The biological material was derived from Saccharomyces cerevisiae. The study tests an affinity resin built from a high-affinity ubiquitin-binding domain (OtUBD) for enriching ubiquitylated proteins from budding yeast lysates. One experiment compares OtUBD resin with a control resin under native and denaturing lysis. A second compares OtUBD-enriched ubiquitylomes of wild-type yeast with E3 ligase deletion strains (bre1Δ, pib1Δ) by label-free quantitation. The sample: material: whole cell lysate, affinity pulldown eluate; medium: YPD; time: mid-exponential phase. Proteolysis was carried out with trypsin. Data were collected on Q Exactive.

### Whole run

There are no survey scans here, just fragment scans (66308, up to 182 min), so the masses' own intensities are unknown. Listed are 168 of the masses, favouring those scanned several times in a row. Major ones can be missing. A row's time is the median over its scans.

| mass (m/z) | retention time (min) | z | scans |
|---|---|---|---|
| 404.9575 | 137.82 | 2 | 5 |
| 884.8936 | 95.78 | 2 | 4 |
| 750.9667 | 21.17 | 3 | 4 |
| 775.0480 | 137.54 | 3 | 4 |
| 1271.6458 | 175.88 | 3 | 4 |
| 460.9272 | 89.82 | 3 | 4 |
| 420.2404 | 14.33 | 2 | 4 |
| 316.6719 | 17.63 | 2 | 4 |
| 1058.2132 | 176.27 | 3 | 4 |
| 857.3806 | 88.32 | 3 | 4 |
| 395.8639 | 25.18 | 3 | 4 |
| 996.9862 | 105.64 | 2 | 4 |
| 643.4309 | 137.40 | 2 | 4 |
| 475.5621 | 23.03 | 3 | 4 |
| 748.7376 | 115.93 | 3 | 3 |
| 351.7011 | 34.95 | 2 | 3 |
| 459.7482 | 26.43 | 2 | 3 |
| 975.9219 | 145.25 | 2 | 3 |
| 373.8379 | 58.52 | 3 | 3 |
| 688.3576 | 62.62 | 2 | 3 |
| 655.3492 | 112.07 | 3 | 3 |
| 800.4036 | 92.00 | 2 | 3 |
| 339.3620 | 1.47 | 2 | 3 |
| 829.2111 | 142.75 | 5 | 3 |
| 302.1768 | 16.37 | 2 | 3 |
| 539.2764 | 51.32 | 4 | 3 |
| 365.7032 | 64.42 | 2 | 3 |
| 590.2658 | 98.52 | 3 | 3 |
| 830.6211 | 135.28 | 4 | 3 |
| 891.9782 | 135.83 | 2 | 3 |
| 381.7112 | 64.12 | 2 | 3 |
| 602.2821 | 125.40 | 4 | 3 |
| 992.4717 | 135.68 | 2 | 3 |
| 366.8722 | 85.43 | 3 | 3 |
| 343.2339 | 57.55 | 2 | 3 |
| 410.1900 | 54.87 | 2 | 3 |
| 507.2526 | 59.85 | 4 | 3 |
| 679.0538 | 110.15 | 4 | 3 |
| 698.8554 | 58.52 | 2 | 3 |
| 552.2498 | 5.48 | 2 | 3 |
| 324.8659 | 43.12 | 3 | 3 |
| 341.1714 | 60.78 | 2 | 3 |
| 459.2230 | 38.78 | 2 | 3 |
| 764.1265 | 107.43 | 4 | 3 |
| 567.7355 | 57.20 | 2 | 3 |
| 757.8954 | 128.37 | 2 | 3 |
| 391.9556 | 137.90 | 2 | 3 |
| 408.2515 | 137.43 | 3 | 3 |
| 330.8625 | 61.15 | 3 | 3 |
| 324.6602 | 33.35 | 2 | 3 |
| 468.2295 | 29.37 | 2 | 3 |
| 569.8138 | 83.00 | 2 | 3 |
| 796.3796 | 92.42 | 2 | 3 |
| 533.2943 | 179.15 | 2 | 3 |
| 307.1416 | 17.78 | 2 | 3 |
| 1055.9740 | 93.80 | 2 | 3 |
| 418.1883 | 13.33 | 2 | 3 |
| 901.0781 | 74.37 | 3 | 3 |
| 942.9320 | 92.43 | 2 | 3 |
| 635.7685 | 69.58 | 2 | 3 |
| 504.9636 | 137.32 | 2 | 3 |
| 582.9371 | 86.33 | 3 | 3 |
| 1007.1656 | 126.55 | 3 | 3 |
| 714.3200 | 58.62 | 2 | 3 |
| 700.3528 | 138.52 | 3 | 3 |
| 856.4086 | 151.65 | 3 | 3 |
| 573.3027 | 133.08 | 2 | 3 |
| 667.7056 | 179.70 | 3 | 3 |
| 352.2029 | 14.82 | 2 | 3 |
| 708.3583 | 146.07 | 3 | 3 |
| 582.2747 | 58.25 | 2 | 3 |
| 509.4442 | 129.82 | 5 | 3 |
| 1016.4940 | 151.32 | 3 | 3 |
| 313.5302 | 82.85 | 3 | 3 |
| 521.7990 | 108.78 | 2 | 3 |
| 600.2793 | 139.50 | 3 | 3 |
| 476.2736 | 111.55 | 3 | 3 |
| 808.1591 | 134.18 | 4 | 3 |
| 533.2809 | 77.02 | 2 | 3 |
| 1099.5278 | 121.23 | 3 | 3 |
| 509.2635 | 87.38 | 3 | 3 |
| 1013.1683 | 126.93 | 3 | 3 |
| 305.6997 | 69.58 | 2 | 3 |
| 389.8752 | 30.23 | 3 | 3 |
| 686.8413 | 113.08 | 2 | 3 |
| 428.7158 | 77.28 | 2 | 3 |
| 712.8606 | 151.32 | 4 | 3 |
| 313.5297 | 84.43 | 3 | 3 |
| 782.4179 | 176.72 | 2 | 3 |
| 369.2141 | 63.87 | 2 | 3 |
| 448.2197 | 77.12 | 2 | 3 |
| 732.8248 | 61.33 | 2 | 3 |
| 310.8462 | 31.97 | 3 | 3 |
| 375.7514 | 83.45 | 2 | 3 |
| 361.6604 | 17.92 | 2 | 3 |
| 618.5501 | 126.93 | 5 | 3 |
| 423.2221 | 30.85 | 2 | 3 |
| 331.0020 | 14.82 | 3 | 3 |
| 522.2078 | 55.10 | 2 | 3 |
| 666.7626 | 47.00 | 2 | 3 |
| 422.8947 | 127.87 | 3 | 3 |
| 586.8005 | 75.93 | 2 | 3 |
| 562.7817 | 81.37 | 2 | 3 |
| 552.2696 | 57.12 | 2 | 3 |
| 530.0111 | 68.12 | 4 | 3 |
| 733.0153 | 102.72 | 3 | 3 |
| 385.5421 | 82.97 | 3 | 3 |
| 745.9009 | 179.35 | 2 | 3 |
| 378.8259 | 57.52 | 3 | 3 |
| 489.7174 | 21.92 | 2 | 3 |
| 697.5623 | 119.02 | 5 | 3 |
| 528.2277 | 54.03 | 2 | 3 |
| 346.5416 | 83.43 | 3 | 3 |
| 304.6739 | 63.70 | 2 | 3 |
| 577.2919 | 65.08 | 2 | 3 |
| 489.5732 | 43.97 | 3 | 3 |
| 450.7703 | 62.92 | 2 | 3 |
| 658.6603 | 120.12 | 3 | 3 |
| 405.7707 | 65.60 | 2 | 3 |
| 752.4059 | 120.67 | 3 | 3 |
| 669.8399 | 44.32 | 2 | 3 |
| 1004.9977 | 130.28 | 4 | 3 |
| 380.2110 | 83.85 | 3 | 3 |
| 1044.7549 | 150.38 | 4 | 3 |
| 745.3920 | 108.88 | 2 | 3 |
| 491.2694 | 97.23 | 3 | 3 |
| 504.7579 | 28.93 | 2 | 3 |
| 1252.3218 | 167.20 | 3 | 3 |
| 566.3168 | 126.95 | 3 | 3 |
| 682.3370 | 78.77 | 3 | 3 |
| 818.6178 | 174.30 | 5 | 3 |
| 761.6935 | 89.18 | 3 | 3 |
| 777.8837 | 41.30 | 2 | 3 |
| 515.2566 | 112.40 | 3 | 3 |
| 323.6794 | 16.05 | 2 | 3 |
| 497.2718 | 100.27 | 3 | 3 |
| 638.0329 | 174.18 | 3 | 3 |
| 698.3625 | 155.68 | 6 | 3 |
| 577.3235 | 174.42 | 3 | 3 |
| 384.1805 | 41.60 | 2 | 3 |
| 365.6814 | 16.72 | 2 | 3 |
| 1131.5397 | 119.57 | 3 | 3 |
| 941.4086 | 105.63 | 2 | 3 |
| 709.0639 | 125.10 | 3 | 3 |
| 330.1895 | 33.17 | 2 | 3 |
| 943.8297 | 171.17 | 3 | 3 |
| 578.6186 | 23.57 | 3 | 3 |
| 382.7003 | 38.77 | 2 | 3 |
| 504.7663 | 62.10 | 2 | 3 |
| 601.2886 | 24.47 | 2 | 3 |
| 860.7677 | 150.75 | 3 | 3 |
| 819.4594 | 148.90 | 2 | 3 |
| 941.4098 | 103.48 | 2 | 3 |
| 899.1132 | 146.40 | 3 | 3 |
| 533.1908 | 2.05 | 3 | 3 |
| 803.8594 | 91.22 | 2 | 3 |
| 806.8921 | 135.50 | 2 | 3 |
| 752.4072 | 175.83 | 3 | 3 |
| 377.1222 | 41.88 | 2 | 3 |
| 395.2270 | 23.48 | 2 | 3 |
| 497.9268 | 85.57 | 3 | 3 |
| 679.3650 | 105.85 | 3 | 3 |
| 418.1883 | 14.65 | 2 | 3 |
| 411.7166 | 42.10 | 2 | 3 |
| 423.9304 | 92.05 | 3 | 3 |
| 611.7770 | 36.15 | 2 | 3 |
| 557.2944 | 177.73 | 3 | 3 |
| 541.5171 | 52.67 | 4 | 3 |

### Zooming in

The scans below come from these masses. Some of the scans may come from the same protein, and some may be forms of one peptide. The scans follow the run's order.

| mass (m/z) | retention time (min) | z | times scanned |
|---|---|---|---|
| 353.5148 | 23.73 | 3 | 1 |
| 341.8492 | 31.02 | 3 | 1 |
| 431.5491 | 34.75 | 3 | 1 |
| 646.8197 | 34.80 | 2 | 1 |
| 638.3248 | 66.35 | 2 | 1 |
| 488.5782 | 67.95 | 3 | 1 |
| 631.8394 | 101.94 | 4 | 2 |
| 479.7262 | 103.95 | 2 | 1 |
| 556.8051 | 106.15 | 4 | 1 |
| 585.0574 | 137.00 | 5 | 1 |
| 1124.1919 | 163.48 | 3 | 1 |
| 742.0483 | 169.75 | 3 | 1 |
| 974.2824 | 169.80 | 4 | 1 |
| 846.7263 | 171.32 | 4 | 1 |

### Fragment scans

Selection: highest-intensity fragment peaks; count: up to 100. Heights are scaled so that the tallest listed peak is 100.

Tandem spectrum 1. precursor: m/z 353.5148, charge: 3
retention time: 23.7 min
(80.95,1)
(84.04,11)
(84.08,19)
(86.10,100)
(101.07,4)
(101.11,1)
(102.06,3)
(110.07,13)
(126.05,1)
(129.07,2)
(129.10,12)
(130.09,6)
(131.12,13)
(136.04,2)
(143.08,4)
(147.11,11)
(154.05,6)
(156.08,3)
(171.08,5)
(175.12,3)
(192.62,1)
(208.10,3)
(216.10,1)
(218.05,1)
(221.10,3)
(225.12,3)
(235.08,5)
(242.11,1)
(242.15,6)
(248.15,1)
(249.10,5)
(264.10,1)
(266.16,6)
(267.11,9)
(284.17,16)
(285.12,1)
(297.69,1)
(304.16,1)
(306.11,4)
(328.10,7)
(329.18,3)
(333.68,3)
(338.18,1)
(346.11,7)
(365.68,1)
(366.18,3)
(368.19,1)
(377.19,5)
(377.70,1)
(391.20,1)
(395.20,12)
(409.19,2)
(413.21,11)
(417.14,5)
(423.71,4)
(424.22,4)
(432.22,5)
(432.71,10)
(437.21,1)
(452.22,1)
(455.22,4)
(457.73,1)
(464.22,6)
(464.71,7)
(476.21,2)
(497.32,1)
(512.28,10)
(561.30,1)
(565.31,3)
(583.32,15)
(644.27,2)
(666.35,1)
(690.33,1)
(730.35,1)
Putative peptide: LQSM[Oxidation]AVEHK
Match confidence: 0.99
From: Bifunctional purine biosynthetic protein ADE5,7 (ADE57, P07244)
What each peak is: imm(L/I) (86.10), imm(K-NH3) (84.08), y2+ (284.17), y5+ (583.32), imm(H) (110.07), y3-H2O+ (395.20), y1-H2O+ (129.10), imm(E-H2O) (84.04), y3+ (413.21), y1+ (147.11), y4+ (512.28), int. EH (267.11), y8-NH3++ (464.71), y1-NH3+ (130.09), y2-H2O+ (266.16), b2+ (242.15), y8-H2O++ (464.22), int. EH-H2O (249.10), int. SM[Oxidation] (235.08), int. SM[Oxidation]A (306.11), imm(Q) (101.07), b2-NH3+ (225.12), y5-H2O+ (565.31), imm(E) (102.06), b3+ (329.18), y6-CH4SO++ (333.68), int. VEH (366.18), y7++ (409.19), b4+ (476.21), imm(K) (101.11), y6-CH4SO+ (666.35), y6+ (730.35), int. QS (216.10), y6++ (365.68)

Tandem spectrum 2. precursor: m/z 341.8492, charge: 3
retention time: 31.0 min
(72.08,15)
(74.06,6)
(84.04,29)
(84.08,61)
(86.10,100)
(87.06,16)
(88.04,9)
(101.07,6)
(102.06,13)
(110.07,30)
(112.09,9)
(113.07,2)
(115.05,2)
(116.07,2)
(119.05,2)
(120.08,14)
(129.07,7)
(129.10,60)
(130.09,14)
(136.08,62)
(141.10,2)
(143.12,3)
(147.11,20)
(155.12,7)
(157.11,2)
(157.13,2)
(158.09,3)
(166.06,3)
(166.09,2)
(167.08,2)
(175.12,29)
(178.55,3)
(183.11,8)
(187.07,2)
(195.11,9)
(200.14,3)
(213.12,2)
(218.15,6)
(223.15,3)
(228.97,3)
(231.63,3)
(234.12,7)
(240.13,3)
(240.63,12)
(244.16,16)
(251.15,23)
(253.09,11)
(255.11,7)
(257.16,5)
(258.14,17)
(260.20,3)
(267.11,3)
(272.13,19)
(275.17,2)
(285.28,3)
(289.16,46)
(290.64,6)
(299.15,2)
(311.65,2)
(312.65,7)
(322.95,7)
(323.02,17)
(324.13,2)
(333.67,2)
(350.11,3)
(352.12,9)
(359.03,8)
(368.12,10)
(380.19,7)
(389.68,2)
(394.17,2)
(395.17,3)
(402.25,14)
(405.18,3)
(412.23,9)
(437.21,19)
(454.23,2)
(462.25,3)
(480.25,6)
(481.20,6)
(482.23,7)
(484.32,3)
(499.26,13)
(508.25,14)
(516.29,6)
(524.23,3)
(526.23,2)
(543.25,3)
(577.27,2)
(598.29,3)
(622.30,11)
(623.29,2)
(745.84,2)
Putative peptide: LHEGANINR
Match confidence: 0.99
From: Kinesin-like protein KIP3 (KIP3, P53086)
What each peak is: imm(L/I) (86.10), y2+ (289.16), imm(H) (110.07), imm(E-H2O) (84.04), y1+ (175.12), b2+ (251.15), y2-NH3+ (272.13), b4+ (437.21), imm(N) (87.06), b5+ (508.25), y3+ (402.25), y4-NH3+ (499.26), imm(E) (102.06), b6+ (622.30), imm(R-NH3) (112.09), b3+ (380.19), a5+ (480.25), y4+ (516.29), y1-NH3+ (158.09), a2+ (223.15), int. HEGA (395.17), b6++ (311.65), y1-H2O+ (157.11)

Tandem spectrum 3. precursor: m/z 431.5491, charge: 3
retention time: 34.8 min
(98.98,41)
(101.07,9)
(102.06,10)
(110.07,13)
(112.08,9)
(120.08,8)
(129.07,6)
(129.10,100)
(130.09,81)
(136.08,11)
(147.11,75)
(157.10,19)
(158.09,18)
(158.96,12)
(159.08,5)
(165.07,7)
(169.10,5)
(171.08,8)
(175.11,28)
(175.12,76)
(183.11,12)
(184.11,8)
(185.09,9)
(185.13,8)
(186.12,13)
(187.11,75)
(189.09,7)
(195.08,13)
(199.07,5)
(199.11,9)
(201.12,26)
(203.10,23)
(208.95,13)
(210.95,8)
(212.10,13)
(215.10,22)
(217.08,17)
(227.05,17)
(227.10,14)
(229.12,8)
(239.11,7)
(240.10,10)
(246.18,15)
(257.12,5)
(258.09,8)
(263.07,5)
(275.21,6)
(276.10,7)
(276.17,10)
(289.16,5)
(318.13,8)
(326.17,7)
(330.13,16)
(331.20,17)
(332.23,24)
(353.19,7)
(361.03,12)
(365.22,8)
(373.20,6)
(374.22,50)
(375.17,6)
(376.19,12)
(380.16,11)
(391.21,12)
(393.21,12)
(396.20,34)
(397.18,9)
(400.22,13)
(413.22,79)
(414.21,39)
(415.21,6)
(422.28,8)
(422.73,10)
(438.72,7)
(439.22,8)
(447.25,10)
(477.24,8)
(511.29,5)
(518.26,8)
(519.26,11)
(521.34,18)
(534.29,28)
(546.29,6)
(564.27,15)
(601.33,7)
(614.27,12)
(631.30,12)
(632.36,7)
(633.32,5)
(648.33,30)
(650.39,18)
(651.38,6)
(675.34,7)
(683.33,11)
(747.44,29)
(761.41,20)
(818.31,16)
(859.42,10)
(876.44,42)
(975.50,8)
Putative peptide: TTDVDLNSDGKK
Match confidence: 0.99
From: Ubiquitin-binding protein CUE5 (CUE5, Q08412)
What each peak is: y1-H2O+ (129.10), y1-NH3+ (130.09), y1+ (147.11), y8+ (876.44), y6+ (648.33), a2+ (175.11), y5+ (534.29), y3+ (332.23), b2+ (203.10), y7+ (761.41), int. DVD (330.13), y6-NH3+ (631.30), y4+ (447.25), y8-NH3+ (859.42), b2-H2O+ (185.09), b3+ (318.13), y9+ (975.50), y8++ (438.72), y2+ (275.21)

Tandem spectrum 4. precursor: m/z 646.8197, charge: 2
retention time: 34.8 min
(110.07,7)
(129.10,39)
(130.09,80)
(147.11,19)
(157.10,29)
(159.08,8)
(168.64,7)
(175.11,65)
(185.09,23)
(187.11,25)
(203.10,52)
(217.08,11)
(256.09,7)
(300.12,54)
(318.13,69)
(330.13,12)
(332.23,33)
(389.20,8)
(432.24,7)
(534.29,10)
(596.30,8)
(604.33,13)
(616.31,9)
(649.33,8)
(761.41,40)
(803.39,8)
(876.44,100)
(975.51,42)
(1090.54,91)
Same neutral mass as scan 3, at another charge and at about the same time. Recurring here: that scan's b2+, b3+, y1+, y3+, y5+, y7+, y8+ and y9+.
Putative peptide: TTDVDLNSDGKK
Match confidence: 0.99
From: Ubiquitin-binding protein CUE5 (CUE5, Q08412)
What each peak is: y8+ (876.44), y10+ (1090.54), y1-NH3+ (130.09), b3+ (318.13), a2+ (175.11), b3-H2O+ (300.12), b2+ (203.10), y9+ (975.51), y7+ (761.41), y1-H2O+ (129.10), y3+ (332.23), b2-H2O+ (185.09), y1+ (147.11), int. DVD (330.13), int. TD (217.08), y5+ (534.29), y11++ (596.30)

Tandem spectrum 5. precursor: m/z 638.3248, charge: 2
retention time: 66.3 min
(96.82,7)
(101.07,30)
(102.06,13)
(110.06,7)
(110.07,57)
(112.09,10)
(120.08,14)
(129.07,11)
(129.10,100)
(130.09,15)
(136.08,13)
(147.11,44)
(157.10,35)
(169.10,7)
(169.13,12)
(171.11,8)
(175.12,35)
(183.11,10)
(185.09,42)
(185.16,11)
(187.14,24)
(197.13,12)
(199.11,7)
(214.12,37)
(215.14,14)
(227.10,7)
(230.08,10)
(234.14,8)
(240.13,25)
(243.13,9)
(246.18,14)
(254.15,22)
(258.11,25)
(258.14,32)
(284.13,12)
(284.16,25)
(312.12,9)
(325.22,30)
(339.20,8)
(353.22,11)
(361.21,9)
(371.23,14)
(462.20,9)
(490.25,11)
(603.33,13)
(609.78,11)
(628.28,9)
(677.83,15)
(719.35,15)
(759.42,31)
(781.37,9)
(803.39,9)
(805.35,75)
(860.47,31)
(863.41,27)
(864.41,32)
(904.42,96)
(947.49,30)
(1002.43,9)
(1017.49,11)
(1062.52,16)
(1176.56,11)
Putative peptide: VNDSTGVIEDVK
Match confidence: 0.99
From: Iron sulfur cluster assembly protein 1, mitochondrial (ISU1, Q03020)
What each peak is: y1-H2O+ (129.10), y1+ (147.11), b2+ (214.12), int. TGV (258.14), y8+ (860.47), y7+ (759.42), y9+ (947.49), int. TGV-H2O (240.13), y10+ (1062.52), y1-NH3+ (130.09), int. TGVI (371.23), y2+ (246.18), y5+ (603.33), imm(E) (102.06), y11+ (1176.56), y4+ (490.25), b3-NH3+ (312.12), y3+ (361.21)

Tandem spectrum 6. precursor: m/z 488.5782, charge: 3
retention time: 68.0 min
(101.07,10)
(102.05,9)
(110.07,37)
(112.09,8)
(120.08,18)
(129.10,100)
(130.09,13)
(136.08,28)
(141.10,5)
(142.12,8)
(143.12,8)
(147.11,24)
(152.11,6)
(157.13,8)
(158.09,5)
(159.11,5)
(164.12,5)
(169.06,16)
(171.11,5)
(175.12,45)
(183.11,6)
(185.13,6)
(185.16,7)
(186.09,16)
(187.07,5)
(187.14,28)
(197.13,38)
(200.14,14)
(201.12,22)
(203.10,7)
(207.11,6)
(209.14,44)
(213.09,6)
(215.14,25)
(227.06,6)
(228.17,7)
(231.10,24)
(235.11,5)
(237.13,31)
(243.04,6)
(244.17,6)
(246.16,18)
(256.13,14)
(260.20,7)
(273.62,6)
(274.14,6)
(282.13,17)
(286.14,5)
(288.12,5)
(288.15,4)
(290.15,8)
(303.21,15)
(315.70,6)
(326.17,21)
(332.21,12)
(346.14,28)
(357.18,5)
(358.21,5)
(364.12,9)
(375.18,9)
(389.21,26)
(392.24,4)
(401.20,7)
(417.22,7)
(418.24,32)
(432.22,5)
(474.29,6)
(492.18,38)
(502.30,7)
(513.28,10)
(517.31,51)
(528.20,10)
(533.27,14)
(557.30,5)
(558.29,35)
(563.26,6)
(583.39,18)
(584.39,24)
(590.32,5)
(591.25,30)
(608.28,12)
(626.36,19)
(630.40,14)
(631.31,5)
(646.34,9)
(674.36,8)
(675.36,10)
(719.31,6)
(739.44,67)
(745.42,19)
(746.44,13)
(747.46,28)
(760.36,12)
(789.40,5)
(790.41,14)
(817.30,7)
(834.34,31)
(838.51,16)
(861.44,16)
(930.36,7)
Putative peptide: [Gln->pyro-Glu]-QDHQVQDLVDRK
Match confidence: 0.99
From: MICOS complex subunit MIC12 (MIC12, P38341)
What each peak is: y1-H2O+ (129.10), y4+ (517.31), b4+ (492.18), imm(H) (110.07), y3+ (418.24), b7+ (834.34), b5+ (591.25), y1+ (147.11), y6+ (745.42), y2+ (303.21), y5+ (630.40), y1-NH3+ (130.09), imm(Q) (101.07), b3+ (364.12), imm(R-NH3) (112.09), b7-NH3+ (817.30), a5+ (563.26), y5++ (315.70), b6+ (719.31), y2++ (152.11), b2+ (227.06), int. QDL (357.18)

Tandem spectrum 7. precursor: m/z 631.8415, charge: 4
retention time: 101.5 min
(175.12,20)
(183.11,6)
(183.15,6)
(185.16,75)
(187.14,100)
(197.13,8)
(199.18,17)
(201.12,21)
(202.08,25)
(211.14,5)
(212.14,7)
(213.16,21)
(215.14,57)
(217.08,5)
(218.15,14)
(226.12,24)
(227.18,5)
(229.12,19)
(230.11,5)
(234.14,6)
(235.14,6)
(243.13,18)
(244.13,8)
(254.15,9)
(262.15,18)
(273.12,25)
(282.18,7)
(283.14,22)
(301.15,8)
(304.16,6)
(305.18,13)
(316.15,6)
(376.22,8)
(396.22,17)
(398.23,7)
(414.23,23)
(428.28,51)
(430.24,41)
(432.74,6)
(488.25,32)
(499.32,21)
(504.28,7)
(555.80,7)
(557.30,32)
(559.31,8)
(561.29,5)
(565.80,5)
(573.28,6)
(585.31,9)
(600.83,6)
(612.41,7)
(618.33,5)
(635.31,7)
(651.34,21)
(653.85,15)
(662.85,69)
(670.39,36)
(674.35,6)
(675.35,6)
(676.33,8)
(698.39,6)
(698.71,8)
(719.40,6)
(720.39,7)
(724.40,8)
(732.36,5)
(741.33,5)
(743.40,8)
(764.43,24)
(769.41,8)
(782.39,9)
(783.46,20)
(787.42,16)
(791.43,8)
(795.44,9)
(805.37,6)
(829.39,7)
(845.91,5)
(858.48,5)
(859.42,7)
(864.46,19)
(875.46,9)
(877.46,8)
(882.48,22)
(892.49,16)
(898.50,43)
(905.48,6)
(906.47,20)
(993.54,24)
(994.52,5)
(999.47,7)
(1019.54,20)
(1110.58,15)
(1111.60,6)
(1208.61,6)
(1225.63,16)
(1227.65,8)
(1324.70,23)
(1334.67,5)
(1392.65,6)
Putative peptide: GDKITLDTDKLPPHTQIFQAGTK
Match confidence: 0.99
From: Bifunctional purine biosynthetic protein ADE5,7 (ADE57, P07244)
What each peak is: y12++ (662.85), y7+ (764.43), y9+ (993.54), b4+ (414.23), y12+ (1324.70), b3-H2O+ (283.14), y16-H2O++ (882.48), y6+ (651.34), b4-H2O+ (396.22), y8+ (892.49), b20++ (1110.58), y12-H2O++ (653.85), y3+ (305.18), y8-NH3+ (875.46), y5-NH3++ (244.13), y4+ (376.22), y11+ (1227.65), b3+ (301.15), b7+ (743.40), y5+ (504.28), b11++ (600.83), y13++ (719.40), y10++ (565.80), int. AGT (230.11)

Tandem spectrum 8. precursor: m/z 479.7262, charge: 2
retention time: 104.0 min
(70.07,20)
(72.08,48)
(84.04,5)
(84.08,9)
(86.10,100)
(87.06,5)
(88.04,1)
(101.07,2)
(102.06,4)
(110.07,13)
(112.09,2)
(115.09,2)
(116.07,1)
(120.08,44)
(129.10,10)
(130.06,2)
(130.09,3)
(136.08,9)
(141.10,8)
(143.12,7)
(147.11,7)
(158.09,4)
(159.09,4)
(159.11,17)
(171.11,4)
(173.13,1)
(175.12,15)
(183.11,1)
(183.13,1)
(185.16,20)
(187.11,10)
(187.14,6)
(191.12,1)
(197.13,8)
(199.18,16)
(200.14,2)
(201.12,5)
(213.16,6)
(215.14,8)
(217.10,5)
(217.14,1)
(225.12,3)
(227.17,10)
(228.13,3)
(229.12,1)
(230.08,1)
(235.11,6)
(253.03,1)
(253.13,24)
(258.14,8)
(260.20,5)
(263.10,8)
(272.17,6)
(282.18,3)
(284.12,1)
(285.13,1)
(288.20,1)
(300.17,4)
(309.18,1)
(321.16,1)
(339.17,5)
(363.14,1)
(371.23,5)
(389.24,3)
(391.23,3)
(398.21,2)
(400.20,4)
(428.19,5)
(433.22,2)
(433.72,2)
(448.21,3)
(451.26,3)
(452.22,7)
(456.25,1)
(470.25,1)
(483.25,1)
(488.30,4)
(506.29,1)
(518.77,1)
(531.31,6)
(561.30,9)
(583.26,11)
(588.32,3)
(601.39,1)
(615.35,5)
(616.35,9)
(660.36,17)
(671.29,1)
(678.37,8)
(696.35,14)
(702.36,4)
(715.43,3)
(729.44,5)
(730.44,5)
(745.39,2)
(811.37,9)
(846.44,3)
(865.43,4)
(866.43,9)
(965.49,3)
Putative peptide: FDLMNYR
Match confidence: 0.99
From: AP-1 complex subunit mu-1-I (APM1, Q00776)
What each peak is: imm(L/I) (86.10), imm(F) (120.08), y1+ (175.12), y5+ (696.35), y4+ (583.26), y6+ (811.37), imm(Y) (136.08), b2+ (263.10), y3+ (452.22), a2+ (235.11), imm(N) (87.06), y1-NH3+ (158.09), imm(R-NH3) (112.09), imm(D) (88.04), y2-NH3+ (321.16)
Further peaks fit a co-eluting peptide: IWVLTGDR, 2+, precursor 480.27. Ions: b2+ (300.17), y4+ (448.21), y5+ (561.30), y6+ (660.36), y7+ (846.44)

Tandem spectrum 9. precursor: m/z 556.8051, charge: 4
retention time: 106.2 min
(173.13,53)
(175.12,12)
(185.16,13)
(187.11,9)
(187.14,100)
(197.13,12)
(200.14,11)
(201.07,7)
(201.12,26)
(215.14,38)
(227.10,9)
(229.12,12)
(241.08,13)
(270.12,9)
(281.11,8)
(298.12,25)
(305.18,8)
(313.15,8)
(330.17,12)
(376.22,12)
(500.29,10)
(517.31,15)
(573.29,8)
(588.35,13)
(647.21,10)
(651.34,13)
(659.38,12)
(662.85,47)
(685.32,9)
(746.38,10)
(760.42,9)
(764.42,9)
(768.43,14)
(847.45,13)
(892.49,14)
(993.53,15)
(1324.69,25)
Relative to scan 7, this peptide measures about 300.15 Da lighter. Shared peaks include that scan's y3+, y4+, y6+, y7+, y8+, y9+, y12+ and y12++.
Putative peptide: ITLDTDKLPPHTQIFQAGTK
Match confidence: 0.90
From: Bifunctional purine biosynthetic protein ADE5,7 (ADE57, P07244)
What each peak is: a2+ (187.14), y12++ (662.85), b2+ (215.14), int. LD-CO (201.12), y12+ (1324.69), y9+ (993.53), y8+ (892.49), y6+ (651.34), b2-H2O+ (197.13), y4+ (376.22), int. LD (229.12), int. TLD (330.17), y7+ (764.42), y3+ (305.18)

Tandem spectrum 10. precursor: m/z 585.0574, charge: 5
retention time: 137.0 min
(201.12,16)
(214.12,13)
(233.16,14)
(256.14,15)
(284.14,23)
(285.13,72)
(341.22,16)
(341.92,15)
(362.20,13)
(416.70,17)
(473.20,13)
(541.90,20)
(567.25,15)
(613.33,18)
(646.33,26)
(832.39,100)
Putative peptide: none found

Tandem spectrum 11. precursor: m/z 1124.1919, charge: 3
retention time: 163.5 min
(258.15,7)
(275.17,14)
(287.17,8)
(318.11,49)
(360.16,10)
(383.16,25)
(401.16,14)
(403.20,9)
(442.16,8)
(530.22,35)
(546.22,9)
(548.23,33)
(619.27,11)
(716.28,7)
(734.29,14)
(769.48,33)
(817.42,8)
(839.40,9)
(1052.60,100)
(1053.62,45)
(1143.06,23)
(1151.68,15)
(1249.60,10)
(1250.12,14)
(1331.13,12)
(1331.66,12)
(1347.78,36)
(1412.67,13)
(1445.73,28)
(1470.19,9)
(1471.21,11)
Putative peptide: no confident match

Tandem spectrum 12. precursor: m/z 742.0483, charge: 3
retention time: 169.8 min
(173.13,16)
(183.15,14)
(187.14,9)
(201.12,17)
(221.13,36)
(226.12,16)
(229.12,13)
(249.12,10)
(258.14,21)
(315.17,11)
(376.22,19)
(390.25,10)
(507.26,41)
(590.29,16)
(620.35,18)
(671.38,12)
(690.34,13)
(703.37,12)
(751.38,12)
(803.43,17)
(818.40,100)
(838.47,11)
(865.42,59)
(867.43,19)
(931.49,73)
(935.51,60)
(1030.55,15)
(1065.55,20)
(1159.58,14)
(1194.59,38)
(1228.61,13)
Putative peptide: KNEAFLDIVESINMLMTQK
Match confidence: 0.99
From: AP-1 complex subunit mu-1-I (APM1, Q00776)
What each peak is: b7+ (818.40), b8+ (931.49), y7+ (865.42), y4+ (507.26), y10+ (1194.59), y2-NH3+ (258.14), y9+ (1065.55), y3+ (376.22), y5+ (620.35), int. SI (201.12), b5+ (590.29), int. SI-CO (173.13), b2-NH3+ (226.12), b9+ (1030.55), b10+ (1159.58), b11-H2O+ (1228.61), int. LD (229.12), b6+ (703.37), y6+ (751.38), int. SIN (315.17)

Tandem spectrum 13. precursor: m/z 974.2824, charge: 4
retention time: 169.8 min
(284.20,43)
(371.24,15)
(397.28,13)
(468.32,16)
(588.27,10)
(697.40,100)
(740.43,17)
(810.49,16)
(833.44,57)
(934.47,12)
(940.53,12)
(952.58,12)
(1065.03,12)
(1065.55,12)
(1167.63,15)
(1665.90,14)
Putative peptide: AVIIASQGVLSPAFNALLFLSDPESGKDIELPTQPVR picked at isotope +1
Match confidence: 0.85
Alternative assignments: something else - 0.15
From: Ubiquitin-binding protein CUE5 (CUE5, Q08412)
What each peak is: y6+ (697.40), y15++ (833.44), b3+ (284.20), b8+ (740.43), y7+ (810.49), b5+ (468.32), y10+ (1167.63), y3+ (371.24), y15+ (1665.90), b4+ (397.28), b10+ (952.58), y17++ (934.47)

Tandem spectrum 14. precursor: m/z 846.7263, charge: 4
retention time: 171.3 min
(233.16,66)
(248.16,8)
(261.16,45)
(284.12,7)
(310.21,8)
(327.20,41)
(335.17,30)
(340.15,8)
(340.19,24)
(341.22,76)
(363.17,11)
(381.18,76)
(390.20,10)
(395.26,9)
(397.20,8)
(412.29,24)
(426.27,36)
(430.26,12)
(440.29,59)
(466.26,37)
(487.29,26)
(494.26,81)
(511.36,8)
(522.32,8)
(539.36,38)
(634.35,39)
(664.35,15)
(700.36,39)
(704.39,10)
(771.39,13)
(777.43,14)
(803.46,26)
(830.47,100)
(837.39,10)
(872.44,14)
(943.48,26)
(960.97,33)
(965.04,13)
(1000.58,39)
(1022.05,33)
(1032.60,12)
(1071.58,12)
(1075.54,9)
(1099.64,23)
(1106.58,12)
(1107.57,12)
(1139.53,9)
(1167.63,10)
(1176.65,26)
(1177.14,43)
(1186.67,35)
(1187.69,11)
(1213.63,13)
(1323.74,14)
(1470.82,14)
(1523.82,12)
Putative peptide: INLVVPGPELPLVN[Deamidated]GITSVFHSVGIPVFGPSVK
Match confidence: 0.65
Alternative assignments: something else - 0.35
From: Bifunctional purine biosynthetic protein ADE5,7 (ADE57, P07244), if the peptide is right
What each peak is: y8+ (830.47), int. PGPEL (494.26), int. PGPE (381.18), b3+ (341.22), b4+ (440.29), y23++ iso1 (1177.14), int. NLV (327.20), y10+ (1000.58), y6+ (634.35), b5+ (539.36), int. NLVV (426.27), y12+ (1186.67), y20++ (1022.05), y23++ (1176.65), y5+ (487.29), a4+ (412.29), int. PEL (340.19), y11+ (1099.64), y13+ (1323.74), y14+ (1470.82), y21++ (1071.58), b10+ (1032.60), y4+ (430.26), a5+ (511.36), b5-NH3+ (522.32), int. PLV (310.21), int. GPE (284.12)

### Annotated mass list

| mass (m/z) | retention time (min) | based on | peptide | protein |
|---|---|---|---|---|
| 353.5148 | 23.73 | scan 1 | LQSM[Oxidation]AVEHK | ADE57 |
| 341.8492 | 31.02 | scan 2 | LHEGANINR | KIP3 |
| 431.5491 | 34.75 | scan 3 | TTDVDLNSDGKK | CUE5 |
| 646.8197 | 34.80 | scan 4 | TTDVDLNSDGKK | CUE5 |
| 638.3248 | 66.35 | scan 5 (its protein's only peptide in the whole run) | VNDSTGVIEDVK | ISU1 (rests on one peptide) |
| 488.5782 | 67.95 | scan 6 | [Gln->pyro-Glu]-QDHQVQDLVDRK | MIC12 |
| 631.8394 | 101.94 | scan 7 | GDKITLDTDKLPPHTQIFQAGTK | ADE57 |
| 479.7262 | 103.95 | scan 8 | FDLMNYR | APM1 |
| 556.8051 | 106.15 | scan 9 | ITLDTDKLPPHTQIFQAGTK | ADE57 |
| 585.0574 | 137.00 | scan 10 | not assigned | - |
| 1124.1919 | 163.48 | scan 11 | not assigned | - |
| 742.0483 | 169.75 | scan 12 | KNEAFLDIVESINMLMTQK | APM1 |
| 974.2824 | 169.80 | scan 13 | AVIIASQGVLSPAFNALLFLSDPESGKDIELPTQPVR picked at isotope +1 | CUE5 |
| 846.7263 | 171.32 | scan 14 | INLVVPGPELPLVN[Deamidated]GITSVFHSVGIPVFGPSVK (uncertain) | ADE57, if the peptide is right |

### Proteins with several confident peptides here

- Scans 1, 7 and 9: 3 peptides of Bifunctional purine biosynthetic protein ADE5,7 (ADE57, P07244). These scans cover residues 61-69 and 363-385 of its 802 residues. Scan 14 may belong here too.
- Scans 3, 4 and 13: 2 peptides of Ubiquitin-binding protein CUE5 (CUE5, Q08412). These scans cover residues 29-40 and 119-155 of its 411 residues.
- Scans 8 and 12: 2 peptides of AP-1 complex subunit mu-1-I (APM1, Q00776). These scans cover residues 175-193 and 301-307 of its 475 residues.